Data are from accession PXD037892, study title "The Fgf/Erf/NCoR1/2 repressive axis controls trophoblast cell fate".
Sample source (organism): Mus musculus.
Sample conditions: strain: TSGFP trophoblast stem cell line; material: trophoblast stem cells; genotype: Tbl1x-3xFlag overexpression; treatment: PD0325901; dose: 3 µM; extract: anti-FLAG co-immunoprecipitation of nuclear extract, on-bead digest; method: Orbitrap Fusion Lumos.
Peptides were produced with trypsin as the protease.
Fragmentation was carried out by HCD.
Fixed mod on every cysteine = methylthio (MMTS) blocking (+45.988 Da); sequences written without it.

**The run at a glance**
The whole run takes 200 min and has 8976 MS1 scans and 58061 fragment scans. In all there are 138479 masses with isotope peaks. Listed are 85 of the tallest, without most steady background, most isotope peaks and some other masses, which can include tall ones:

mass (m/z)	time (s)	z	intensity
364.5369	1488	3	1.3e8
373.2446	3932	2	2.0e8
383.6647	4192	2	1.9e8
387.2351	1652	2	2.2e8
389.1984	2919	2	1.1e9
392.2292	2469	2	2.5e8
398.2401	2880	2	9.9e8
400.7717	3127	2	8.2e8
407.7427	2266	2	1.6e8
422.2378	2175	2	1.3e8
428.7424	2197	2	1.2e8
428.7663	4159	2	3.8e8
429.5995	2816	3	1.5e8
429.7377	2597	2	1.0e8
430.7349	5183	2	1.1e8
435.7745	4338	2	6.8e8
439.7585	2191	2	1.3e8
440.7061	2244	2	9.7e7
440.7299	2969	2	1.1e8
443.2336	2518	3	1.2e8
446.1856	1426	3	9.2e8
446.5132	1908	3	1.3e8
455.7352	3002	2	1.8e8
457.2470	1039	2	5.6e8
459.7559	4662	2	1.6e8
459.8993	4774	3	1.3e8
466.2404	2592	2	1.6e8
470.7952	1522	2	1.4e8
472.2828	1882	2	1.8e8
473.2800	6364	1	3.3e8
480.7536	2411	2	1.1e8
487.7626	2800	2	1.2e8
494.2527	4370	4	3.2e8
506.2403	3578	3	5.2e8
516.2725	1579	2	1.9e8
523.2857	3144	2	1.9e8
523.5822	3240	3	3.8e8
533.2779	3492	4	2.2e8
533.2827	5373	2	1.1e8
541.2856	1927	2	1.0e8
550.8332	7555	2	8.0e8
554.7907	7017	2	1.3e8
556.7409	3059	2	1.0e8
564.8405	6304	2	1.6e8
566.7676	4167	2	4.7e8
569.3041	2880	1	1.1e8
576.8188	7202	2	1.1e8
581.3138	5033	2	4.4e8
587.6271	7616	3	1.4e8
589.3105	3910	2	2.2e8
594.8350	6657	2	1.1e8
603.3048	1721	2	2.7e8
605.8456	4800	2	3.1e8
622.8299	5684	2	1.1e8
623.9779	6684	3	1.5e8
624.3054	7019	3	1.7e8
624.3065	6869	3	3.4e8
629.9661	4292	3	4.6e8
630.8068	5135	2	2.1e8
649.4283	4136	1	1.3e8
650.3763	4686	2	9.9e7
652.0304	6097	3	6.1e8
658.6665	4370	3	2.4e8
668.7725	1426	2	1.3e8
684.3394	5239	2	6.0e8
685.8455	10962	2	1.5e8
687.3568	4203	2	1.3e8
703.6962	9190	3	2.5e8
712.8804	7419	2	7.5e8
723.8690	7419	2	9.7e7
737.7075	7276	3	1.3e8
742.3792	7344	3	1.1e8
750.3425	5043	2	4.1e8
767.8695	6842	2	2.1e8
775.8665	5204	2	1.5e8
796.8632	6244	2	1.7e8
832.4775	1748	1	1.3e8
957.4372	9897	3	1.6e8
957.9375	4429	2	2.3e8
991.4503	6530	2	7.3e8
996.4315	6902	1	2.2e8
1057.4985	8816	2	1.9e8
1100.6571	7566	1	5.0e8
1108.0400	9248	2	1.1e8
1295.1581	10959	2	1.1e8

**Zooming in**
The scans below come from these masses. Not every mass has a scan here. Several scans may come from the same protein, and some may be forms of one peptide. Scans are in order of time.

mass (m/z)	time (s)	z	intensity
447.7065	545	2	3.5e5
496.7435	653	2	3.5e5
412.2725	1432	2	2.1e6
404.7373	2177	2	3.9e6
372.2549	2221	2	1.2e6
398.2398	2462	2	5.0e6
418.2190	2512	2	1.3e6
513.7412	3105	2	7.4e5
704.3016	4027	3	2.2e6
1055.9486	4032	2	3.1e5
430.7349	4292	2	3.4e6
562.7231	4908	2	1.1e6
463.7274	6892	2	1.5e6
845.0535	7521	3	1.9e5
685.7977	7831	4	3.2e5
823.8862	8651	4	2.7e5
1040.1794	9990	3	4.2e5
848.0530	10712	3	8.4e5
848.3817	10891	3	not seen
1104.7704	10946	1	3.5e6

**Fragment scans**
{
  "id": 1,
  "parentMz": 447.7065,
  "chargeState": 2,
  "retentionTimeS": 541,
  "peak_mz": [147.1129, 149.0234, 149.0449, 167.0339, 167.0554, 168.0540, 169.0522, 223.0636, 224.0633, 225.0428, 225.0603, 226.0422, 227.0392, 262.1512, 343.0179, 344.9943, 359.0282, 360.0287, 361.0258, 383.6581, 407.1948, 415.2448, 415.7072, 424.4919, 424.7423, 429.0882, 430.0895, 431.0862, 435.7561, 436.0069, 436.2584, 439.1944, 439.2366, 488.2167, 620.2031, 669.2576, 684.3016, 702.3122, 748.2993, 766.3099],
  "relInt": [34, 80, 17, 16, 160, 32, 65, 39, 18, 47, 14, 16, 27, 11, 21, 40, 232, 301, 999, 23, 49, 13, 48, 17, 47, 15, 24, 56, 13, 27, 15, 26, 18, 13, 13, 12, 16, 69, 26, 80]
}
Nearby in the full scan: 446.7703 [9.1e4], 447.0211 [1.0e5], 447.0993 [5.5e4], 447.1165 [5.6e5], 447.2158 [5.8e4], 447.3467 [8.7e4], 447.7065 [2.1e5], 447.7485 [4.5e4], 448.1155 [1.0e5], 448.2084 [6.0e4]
Ranking:
- KPM(+15.99)DMEK - probable, 90%
Source protein: Protein polybromo-1 (Pbrm1, Q8BSQ9)
Fragment annotation: 147.11 y1, 383.66 y6^2, 407.19 y3, 415.71 p-64^2, 439.19 p-17^2, 488.22 b4, 669.26 y5, 684.30 b6-64, 702.31 y6-64, 748.30 b6, 766.31 y6

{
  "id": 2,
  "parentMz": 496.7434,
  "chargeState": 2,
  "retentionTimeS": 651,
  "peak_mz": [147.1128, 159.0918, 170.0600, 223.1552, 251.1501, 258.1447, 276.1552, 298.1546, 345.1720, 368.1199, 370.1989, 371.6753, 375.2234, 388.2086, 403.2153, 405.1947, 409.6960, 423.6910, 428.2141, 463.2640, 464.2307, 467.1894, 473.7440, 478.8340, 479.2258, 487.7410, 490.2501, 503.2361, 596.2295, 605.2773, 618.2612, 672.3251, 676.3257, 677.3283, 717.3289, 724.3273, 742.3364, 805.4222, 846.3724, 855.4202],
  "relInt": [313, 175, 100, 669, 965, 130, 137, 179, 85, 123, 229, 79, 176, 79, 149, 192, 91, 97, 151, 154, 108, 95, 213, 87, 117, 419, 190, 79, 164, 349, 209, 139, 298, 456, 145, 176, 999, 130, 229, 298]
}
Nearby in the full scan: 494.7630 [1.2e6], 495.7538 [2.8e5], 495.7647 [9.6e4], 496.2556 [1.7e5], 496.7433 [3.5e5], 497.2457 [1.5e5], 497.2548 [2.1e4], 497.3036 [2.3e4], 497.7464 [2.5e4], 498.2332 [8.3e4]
Ranking:
- HLHN(+0.98)DVEK - secure, 99%
Source protein: Protein polybromo-1 (Pbrm1, Q8BSQ9)
Fragment annotation: 147.11 y1, 223.16 a2, 251.15 b2, 258.14 y2-18, 276.16 y2, 368.12 int. HN(+0.98)D, 370.20 b3-18, 371.68 y6^2, 375.22 y3, 388.21 b3, 423.69 b7^2, 428.21 y7^2, 467.19 int. HN(+0.98)DV, 487.74 p-18^2, 490.25 y4, 503.24 b4, 605.28 y5, 618.26 b5, 717.33 b6, 724.33 y6-18, 742.34 y6, 846.37 b7, 855.42 y7

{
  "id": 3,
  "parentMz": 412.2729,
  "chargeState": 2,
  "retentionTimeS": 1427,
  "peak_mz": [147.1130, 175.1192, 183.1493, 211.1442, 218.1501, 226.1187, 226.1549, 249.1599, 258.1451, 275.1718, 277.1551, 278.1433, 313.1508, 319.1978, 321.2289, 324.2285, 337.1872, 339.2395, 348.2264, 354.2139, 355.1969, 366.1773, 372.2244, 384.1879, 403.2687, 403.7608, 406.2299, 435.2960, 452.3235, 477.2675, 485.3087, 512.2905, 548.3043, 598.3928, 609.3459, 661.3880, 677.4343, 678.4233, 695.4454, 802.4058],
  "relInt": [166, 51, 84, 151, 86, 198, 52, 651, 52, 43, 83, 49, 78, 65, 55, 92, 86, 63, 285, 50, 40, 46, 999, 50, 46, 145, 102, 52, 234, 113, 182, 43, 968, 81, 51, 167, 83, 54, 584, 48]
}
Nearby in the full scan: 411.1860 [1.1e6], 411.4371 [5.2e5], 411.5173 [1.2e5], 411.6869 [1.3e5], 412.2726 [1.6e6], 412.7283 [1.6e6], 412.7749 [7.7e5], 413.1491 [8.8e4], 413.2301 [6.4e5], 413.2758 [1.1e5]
Ranking:
- KPIIPQK - secure, 99%
Source protein: Protein polybromo-1 (Pbrm1, Q8BSQ9)
Fragment annotation: 147.11 y1, 183.15 int. PI-28, 211.14 int. PI, 218.15 b4-17^2, 226.12 int. PQ, 226.15 b2, 258.15 y2-17, 275.17 y2, 321.23 b3-18, 324.23 int. PII, 339.24 b3, 348.23 y6^2, 354.21 y3-18, 355.20 y3-17, 372.22 y3, 403.27 p-18^2, 403.76 p-17^2, 435.30 b4-17, 452.32 b4, 485.31 y4, 598.39 y5, 677.43 b6, 678.42 y6-17, 695.45 y6

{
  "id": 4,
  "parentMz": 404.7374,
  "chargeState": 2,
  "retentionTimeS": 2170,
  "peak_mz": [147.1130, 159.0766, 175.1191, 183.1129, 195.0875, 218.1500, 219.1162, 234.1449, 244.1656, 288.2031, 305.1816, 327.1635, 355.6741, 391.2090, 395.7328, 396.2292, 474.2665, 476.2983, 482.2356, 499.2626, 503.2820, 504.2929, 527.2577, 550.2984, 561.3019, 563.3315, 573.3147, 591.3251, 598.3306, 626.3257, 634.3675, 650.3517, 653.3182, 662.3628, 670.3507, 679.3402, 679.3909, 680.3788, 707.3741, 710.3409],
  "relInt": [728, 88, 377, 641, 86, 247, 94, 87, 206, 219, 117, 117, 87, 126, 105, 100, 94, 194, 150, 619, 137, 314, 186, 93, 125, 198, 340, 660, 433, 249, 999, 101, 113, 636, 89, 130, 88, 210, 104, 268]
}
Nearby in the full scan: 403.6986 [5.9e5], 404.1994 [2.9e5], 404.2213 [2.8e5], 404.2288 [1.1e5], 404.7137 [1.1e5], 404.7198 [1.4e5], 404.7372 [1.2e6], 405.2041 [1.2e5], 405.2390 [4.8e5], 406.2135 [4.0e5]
Ranking:
- RFSLSAK - probable, 95%
Source protein: Protein polybromo-1 (Pbrm1, Q8BSQ9)
Fragment annotation: 147.11 y1, 159.08 int. SA, 218.15 y2, 305.18 y3, 391.21 b3, 395.73 p-18^2, 476.30 a4, 504.29 b4, 563.33 a5, 573.31 b5-18, 591.33 b5, 634.37 a6, 662.36 b6

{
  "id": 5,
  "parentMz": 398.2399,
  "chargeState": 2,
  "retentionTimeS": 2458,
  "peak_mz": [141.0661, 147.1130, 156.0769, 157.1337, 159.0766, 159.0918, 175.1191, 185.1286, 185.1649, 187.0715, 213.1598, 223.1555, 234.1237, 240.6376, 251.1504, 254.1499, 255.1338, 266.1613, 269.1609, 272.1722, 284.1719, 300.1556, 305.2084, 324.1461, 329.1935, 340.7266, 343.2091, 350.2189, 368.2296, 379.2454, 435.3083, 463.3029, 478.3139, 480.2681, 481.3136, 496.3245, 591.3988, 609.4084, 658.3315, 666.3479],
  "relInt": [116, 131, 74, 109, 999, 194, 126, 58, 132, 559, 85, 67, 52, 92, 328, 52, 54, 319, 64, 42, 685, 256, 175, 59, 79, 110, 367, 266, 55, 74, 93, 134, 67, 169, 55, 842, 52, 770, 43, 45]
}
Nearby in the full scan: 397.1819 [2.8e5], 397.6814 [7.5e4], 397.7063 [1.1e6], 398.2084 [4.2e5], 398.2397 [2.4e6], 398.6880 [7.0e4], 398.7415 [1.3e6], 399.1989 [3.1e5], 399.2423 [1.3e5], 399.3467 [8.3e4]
Ranking:
- DALVLHK - secure, 98%
Source protein: Protein polybromo-1 (Pbrm1, Q8BSQ9)
Fragment annotation: 147.11 y1, 157.13 int. AL-28, 159.08 a2, 185.13 int. AL, 185.16 int. LV-28, 187.07 b2, 213.16 int. LV, 223.16 int. LH-28, 251.15 int. LH, 266.16 y2-18, 284.17 y2, 300.16 b3, 305.21 y5^2, 340.73 y6^2, 350.22 int. VLH, 379.25 y3-18, 463.30 int. LVLH, 478.31 y4-18, 496.32 y4, 609.41 y5

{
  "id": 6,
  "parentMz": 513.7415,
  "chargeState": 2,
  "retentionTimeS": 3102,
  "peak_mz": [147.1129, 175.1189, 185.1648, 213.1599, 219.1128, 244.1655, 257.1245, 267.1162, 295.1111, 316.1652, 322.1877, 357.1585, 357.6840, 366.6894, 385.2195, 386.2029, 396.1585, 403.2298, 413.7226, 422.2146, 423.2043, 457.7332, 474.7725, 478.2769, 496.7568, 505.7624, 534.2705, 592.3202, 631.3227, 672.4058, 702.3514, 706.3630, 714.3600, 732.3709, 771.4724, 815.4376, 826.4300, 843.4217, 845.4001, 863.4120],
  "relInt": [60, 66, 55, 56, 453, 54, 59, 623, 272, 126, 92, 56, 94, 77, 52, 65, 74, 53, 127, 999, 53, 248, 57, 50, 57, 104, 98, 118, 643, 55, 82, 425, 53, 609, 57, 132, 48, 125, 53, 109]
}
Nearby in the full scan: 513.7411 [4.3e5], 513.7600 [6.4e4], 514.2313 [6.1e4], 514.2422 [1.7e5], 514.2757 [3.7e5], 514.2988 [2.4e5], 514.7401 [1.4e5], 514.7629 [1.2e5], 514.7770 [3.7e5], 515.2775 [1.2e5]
Ranking:
- YMTPMQQK - secure, 99%
Source protein: Protein polybromo-1 (Pbrm1, Q8BSQ9)
Fragment annotation: 147.11 y1, 257.12 int. QQ, 267.12 a2, 295.11 b2, 316.17 y5^2, 357.16 int. PMQ, 357.68 y6-18^2, 366.69 y6^2, 385.22 y3-18, 386.20 y3-17, 396.16 b3, 403.23 y3, 423.20 y7-18^2, 534.27 y4, 631.32 y5, 714.36 y6-18, 732.37 y6, 845.40 y7-18, 863.41 y7

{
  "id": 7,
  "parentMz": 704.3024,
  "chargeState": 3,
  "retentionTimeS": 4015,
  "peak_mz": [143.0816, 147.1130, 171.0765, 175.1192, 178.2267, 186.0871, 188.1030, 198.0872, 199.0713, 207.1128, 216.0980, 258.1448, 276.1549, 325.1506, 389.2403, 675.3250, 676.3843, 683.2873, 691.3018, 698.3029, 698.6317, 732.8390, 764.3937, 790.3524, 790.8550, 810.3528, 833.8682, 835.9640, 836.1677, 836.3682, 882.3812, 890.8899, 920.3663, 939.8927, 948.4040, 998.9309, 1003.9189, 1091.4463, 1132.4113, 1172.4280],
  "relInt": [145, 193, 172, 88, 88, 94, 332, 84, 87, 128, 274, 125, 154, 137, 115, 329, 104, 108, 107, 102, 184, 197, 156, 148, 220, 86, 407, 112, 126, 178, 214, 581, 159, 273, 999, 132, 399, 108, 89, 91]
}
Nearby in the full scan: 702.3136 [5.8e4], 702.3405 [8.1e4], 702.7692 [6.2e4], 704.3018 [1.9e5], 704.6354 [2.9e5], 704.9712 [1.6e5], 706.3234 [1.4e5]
Ranking:
- NTDNSDDNRAEDNFNLEK - secure, 99%
Source protein: Protein polybromo-1 (Pbrm1, Q8BSQ9)
Fragment annotation: 147.11 y1, 188.10 a2, 198.09 b2-18, 199.07 b2-17, 216.10 b2, 258.14 y2-18, 276.15 y2, 389.24 y3, 675.33 y11^2, 698.30 p-18^3, 698.63 p-17^3, 732.84 y12^2, 764.39 y6, 790.35 y13^2, 790.86 y13^2 iso1, 833.87 y14^2, 882.38 y15-17^2, 890.89 y15^2, 939.89 y16-17^2, 948.40 y16^2, 998.93 y17^2

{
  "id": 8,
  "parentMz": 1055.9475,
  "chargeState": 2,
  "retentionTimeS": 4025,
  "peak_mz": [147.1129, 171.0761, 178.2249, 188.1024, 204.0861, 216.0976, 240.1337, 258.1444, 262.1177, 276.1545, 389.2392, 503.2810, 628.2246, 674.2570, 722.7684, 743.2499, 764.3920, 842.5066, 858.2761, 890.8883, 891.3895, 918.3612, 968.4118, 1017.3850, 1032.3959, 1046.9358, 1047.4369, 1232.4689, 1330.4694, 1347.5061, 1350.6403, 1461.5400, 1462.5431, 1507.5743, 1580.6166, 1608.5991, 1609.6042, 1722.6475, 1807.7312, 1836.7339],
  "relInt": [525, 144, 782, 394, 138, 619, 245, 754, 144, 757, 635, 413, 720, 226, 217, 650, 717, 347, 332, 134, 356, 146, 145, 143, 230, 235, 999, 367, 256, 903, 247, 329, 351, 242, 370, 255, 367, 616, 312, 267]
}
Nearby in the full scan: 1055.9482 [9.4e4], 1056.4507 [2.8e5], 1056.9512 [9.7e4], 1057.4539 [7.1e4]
The same neutral mass as scan 7, in a different charge state and at about the same time. Shared peaks include that scan's b2, y1, y2, y3, y6 and y15^2.
Ranking:
- NTDNSDDNRAEDNFNLEK - secure, 99%
Source protein: Protein polybromo-1 (Pbrm1, Q8BSQ9)
Fragment annotation: 147.11 y1, 188.10 a2, 216.10 b2, 258.14 y2-18, 262.12 int. NF, 276.15 y2, 389.24 y3, 503.28 y4, 674.26 b12^2, 722.77 b13-17^2, 764.39 y6, 858.28 b8-18, 890.89 y15^2, 918.36 b16^2, 1032.40 b9, 1046.94 p-18^2, 1047.44 p-17^2, 1232.47 b11, 1330.47 b12-17, 1347.51 b12, 1461.54 b13, 1462.54 b13 iso1, 1580.62 a14, 1608.60 b14, 1609.60 b14 iso1, 1722.65 b15

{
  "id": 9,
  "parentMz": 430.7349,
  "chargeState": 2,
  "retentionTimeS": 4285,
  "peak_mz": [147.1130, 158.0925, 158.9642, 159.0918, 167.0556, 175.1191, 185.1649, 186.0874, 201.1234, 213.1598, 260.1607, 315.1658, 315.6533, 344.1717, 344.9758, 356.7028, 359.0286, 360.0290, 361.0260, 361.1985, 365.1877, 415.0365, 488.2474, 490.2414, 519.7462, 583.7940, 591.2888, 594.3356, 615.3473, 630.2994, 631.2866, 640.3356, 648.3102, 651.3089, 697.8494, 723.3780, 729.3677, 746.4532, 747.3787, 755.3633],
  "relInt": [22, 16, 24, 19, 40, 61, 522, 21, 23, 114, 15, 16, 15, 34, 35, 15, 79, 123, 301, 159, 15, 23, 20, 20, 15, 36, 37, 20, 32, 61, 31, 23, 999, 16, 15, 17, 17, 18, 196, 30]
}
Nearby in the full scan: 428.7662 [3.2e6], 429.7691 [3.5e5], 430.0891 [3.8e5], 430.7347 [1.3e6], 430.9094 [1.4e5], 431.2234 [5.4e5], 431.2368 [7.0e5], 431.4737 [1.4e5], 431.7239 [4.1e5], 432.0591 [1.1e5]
Ranking:
- LVGTEWR - secure, 99%
Source protein: Protein polybromo-1 (Pbrm1, Q8BSQ9)
Fragment annotation: 158.09 y1-17, 159.09 W immonium, 175.12 y1, 185.16 a2, 213.16 b2, 315.65 y5-18^2, 344.17 y2-17, 361.20 y2, 365.19 y6-18^2, 490.24 y3, 591.29 y4, 630.30 y5-18, 631.29 y5-17, 648.31 y5, 729.37 y6-18, 747.38 y6

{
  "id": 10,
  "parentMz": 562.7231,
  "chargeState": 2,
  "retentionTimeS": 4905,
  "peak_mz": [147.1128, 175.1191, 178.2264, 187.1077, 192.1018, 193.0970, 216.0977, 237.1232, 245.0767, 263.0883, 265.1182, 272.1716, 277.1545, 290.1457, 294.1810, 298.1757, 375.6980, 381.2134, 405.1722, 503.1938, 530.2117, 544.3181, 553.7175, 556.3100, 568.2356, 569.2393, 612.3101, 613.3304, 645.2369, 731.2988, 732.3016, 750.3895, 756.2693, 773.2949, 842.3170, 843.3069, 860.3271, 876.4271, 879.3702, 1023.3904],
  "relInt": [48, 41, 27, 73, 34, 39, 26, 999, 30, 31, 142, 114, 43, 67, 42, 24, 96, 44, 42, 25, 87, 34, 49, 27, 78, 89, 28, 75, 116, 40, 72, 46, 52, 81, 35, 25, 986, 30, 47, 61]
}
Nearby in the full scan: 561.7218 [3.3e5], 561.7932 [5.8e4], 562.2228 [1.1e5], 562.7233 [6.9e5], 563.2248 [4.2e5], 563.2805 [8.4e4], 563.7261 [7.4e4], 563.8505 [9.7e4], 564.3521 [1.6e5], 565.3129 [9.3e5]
Ranking:
- TYSQDCSFK - secure, 99%
Source protein: Protein polybromo-1 (Pbrm1, Q8BSQ9)
Fragment annotation: 147.11 y1, 216.10 int. SQ, 237.12 a2, 265.12 b2, 277.15 y2-17, 294.18 y2, 381.21 y3, 503.19 y8-18^2, 530.21 y4, 553.72 p-18^2, 645.24 y5, 756.27 y6-17, 773.29 y6, 842.32 y7-18, 843.31 y7-17, 860.33 y7, 1023.39 y8

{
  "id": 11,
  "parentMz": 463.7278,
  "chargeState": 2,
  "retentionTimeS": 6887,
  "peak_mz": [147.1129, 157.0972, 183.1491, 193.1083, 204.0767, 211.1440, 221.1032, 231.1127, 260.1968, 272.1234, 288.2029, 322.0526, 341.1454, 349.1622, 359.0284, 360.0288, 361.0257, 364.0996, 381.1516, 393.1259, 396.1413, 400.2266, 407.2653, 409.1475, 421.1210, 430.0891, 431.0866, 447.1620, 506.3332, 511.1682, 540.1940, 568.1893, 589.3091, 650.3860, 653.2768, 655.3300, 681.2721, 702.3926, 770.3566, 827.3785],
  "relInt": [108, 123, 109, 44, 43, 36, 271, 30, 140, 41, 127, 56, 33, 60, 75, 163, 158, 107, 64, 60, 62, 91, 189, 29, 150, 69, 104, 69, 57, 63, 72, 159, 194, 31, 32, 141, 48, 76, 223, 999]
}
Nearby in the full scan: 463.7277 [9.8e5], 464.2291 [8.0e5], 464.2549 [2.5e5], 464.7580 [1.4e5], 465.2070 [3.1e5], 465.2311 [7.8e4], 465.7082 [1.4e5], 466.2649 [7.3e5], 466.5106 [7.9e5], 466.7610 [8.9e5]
Ranking:
- VGDCVFIK - secure, 99%
Source protein: Protein polybromo-1 (Pbrm1, Q8BSQ9)
Fragment annotation: 147.11 y1, 157.10 b2, 260.20 y2, 272.12 b3, 322.05 int. GDC, 364.10 int. DCV, 393.13 a4, 396.14 int. CVF, 407.27 y3, 421.12 b4, 506.33 y4, 511.17 int. DCVF, 655.33 y5, 770.36 y6, 827.38 y7

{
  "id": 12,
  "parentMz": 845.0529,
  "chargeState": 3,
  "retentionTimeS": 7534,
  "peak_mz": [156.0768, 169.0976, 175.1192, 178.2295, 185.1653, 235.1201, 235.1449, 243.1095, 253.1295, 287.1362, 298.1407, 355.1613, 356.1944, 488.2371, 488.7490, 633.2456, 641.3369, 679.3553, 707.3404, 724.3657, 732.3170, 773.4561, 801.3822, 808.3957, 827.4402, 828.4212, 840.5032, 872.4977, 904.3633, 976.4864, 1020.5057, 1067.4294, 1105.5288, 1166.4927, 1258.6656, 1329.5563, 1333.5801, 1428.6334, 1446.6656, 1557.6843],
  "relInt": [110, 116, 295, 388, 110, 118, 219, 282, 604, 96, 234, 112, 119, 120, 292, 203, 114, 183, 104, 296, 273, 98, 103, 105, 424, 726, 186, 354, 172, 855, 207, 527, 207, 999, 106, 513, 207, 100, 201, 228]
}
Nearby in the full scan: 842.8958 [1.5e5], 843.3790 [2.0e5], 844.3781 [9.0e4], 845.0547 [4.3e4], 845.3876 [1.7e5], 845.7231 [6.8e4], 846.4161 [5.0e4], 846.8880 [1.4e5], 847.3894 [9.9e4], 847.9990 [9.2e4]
Ranking:
- NSMYHVGDYVYVEPAEANLQPH - secure, 99%
Source protein: Protein polybromo-1 (Pbrm1, Q8BSQ9)
Fragment annotation: 156.08 y1, 169.10 int. PA, 235.12 y2-18, 253.13 y2, 298.14 int. EPA, 356.19 int. NLQ, 488.75 y9^2, 633.25 b5, 679.36 y6, 732.32 b6, 808.40 y7, 904.36 b8, 976.49 y9, 1067.43 b9, 1105.53 y10, 1166.49 b10, 1329.56 b11, 1428.63 b12, 1557.68 b13

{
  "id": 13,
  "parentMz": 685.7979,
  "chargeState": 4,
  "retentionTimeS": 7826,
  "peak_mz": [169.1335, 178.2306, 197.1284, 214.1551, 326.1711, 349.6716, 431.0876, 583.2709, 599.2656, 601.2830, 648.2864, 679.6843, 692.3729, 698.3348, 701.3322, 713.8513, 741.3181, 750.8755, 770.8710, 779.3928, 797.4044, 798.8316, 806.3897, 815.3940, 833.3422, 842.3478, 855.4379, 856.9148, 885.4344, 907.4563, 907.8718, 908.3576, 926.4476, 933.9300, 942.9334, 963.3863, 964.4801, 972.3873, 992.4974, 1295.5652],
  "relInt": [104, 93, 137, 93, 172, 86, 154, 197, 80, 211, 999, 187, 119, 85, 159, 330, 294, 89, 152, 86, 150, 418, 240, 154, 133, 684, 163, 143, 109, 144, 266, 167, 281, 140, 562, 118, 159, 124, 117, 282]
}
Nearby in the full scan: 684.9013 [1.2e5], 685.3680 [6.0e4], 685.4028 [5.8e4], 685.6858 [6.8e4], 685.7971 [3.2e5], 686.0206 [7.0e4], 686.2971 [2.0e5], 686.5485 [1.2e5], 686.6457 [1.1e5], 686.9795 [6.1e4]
Ranking:
- EKEDVPVEMSN(+0.98)GEPGCHYFEQLR - secure, 99%
Source protein: Protein polybromo-1 (Pbrm1, Q8BSQ9)
Fragment annotation: 169.13 int. VP-28, 197.13 int. VP, 326.17 int. PVE, 349.67 b6^2, 583.27 b5-18, 601.28 b5, 648.29 y10^2, 692.37 y5, 698.33 b6, 741.32 y12^2, 779.39 b7-18, 797.40 b7, 798.83 y13^2, 833.34 y14-18^2, 842.35 y14^2, 855.44 y6, 907.87 y15^2, 926.45 b8, 963.39 y16-18^2, 972.39 y16^2, 992.50 y7, 1295.57 y10

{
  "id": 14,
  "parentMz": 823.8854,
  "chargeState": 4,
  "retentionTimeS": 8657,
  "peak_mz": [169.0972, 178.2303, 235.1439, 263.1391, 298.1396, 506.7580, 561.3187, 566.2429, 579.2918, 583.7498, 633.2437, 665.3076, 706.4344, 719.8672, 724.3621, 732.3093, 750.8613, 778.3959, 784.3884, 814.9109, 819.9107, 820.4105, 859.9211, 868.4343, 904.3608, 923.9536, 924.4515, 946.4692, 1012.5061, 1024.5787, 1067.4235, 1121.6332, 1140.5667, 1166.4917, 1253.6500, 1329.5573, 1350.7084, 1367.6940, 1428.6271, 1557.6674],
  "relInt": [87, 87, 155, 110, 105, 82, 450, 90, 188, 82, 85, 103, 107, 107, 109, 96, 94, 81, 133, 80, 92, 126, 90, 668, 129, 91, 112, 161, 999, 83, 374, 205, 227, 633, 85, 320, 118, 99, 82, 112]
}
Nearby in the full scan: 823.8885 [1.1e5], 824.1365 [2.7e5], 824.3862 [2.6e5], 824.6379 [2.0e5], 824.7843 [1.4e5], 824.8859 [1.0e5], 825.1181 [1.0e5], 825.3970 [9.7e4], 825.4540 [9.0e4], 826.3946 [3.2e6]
Compared with scan 12, this peptide measures about 759.38 Da heavier. The peaks in common include scan 12's b5, b6, b8, b9, b10, b11, b12 and b13. Moved by the same mass, divided by the ion's charge: that scan's y2 to 1012.51 (y8 here), y9^2 to 868.43 (y15^2 here).
Ranking:
- NSMYHVGDYVYVEPAEANLQPHIVCIER - secure, 99%
Source protein: Protein polybromo-1 (Pbrm1, Q8BSQ9)
Fragment annotation: 169.10 int. PA, 235.14 int. YV-28, 263.14 int. YV, 298.14 int. EPA, 506.76 y8^2, 566.24 y4, 579.29 y15^3, 583.75 b10^2, 633.24 b5, 665.31 y5, 719.87 y12^2, 732.31 b6, 778.40 y6, 784.39 y13^2, 819.91 y14^2, 820.41 y14^2 iso1, 859.92 y15-17^2, 868.43 y15^2, 904.36 b8, 923.95 y16-18^2, 924.45 y16-18^2 iso1, 1012.51 y8, 1067.42 b9, 1140.57 y9, 1166.49 b10, 1253.65 y10, 1329.56 b11, 1367.69 y11, 1428.63 b12, 1557.67 b13

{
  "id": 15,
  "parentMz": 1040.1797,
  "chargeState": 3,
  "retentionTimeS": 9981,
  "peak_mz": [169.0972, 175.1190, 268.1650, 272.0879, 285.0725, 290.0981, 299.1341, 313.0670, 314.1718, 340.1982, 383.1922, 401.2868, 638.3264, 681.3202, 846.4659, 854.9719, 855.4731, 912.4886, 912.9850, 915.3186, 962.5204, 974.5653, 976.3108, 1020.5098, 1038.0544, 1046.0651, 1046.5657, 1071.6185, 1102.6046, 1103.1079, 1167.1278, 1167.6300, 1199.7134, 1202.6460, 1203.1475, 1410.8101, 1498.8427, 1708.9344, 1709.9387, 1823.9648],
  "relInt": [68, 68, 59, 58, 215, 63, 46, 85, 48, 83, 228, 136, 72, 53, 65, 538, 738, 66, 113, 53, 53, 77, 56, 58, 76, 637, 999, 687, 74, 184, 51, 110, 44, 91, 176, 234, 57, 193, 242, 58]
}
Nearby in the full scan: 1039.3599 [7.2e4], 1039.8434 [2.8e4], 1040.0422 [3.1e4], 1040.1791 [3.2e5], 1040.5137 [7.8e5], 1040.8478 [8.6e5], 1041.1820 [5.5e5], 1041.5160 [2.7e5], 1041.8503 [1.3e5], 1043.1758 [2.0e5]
Ranking:
- CYSDSLAEIPAVDPNSPNKPPLTFDIIR - probable, 90%
Source protein: Protein polybromo-1 (Pbrm1, Q8BSQ9)
Fragment annotation: 169.10 int. PA, 175.12 y1, 268.17 int. PAV, 272.09 int. SDS-18, 285.07 a2, 290.10 int. SDS, 299.13 int. PNS, 313.07 b2, 314.17 int. LAE, 340.20 int. PNK, 383.19 int. PAVD, 401.29 y3, 638.33 int. PNSPNK, 846.47 y15-17^2, 854.97 y15^2, 855.47 y15^2 iso1, 912.49 y16^2, 912.99 y16^2 iso1, 915.32 b8, 974.57 y8, 1046.07 y19^2, 1046.57 y19^2 iso1, 1071.62 y9, 1102.60 y20^2, 1103.11 y20^2 iso1, 1167.13 y21^2, 1167.63 y21^2 iso1, 1199.71 y10, 1202.65 y22^2, 1203.15 y22^2 iso1, 1410.81 y12, 1708.93 y15, 1709.94 y15 iso1, 1823.96 y16

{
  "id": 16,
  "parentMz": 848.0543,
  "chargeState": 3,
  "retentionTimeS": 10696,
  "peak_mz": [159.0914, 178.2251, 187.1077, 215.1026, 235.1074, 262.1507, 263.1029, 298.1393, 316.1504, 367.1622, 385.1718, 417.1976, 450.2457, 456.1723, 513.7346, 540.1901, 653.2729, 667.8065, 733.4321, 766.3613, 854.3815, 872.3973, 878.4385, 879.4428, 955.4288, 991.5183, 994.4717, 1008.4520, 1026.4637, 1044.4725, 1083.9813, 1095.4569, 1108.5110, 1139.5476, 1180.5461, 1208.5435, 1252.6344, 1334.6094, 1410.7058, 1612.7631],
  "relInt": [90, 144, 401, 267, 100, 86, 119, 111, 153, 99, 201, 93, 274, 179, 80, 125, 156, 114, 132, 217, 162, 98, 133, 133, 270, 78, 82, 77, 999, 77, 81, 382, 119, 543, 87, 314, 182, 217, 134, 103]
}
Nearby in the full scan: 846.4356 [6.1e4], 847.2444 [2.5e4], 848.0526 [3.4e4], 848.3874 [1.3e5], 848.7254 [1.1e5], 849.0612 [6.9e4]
Ranking:
- DFLSCRPTEIPENDILLCESR - secure, 99%
Source protein: Protein polybromo-1 (Pbrm1, Q8BSQ9)
Fragment annotation: 235.11 a2, 262.15 y2, 263.10 b2, 456.17 int. PEND, 540.19 y4, 653.27 y5, 667.81 y11^2, 766.36 y6, 879.44 y7, 994.47 y8, 1083.98 y18^2, 1095.46 b9, 1108.51 y9, 1180.55 a10, 1208.54 b10, 1334.61 y11

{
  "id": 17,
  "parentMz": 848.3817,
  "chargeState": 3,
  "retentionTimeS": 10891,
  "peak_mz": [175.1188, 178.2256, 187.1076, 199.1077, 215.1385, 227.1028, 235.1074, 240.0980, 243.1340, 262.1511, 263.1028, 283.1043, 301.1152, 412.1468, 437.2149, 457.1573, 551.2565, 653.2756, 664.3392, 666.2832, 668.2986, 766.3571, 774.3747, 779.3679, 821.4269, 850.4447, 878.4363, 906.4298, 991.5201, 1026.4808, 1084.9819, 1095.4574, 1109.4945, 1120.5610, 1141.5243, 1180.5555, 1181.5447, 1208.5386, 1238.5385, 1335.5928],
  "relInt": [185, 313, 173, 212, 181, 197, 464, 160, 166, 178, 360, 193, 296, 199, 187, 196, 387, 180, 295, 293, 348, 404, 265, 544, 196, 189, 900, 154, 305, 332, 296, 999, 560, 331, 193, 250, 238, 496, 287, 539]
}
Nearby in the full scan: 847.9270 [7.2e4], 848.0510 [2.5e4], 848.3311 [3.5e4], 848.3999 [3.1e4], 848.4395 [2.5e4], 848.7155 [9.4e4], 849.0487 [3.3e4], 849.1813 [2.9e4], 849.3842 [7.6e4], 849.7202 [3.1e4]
Relative to scan 16, this peptide measures about 0.98 Da heavier. Shared peaks include that scan's b2, b9, b10, y2, y5 and y6. Moved by the same mass, divided by the ion's charge: scan 16's y9 to 1109.49, y11 to 1335.59, y11^2 to 668.30.
Ranking:
- DFLSCRPTEIPEN(+0.98)DILLCESR - probable, 85%
Source protein: Protein polybromo-1 (Pbrm1, Q8BSQ9)
Fragment annotation: 175.12 y1, 235.11 a2, 262.15 y2, 263.10 b2, 457.16 int. PEN(+0.98)D, 653.28 y5, 668.30 y11^2, 766.36 y6, 1095.46 b9, 1109.49 y9, 1180.56 a10, 1208.54 b10, 1238.54 y10, 1335.59 y11

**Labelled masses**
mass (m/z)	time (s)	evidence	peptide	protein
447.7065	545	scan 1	KPM(+15.99)DMEK	Pbrm1
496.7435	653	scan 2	HLHN(+0.98)DVEK	Pbrm1
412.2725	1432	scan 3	KPIIPQK	Pbrm1
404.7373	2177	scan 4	RFSLSAK	Pbrm1
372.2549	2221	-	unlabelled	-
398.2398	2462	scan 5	DALVLHK	Pbrm1
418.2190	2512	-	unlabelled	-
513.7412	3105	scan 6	YMTPMQQK	Pbrm1
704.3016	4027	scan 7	NTDNSDDNRAEDNFNLEK	Pbrm1
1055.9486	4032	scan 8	NTDNSDDNRAEDNFNLEK	Pbrm1
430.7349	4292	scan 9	LVGTEWR	Pbrm1
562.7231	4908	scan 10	TYSQDCSFK	Pbrm1
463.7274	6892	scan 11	VGDCVFIK	Pbrm1
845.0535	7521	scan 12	NSMYHVGDYVYVEPAEANLQPH	Pbrm1
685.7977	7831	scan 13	EKEDVPVEMSN(+0.98)GEPGCHYFEQLR	Pbrm1
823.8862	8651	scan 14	NSMYHVGDYVYVEPAEANLQPHIVCIER	Pbrm1
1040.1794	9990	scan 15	CYSDSLAEIPAVDPNSPNKPPLTFDIIR	Pbrm1
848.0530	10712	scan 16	DFLSCRPTEIPENDILLCESR	Pbrm1
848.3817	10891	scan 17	DFLSCRPTEIPEN(+0.98)DILLCESR	Pbrm1
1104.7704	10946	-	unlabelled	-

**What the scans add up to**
- Scans 1, 2, 3, 4, 5, 6, 7, 8, 9, 10, 11, 12, 13, 14, 15, 16 and 17: 15 peptides of Protein polybromo-1 (Pbrm1, Q8BSQ9). These scans cover residues 654-661, 702-708, 748-754, 799-826, 897-904, 946-982, 1112-1152, 1160-1167, 1240-1260, 1276-1282, 1293-1299 and 1412-1418 of its 1634 residues.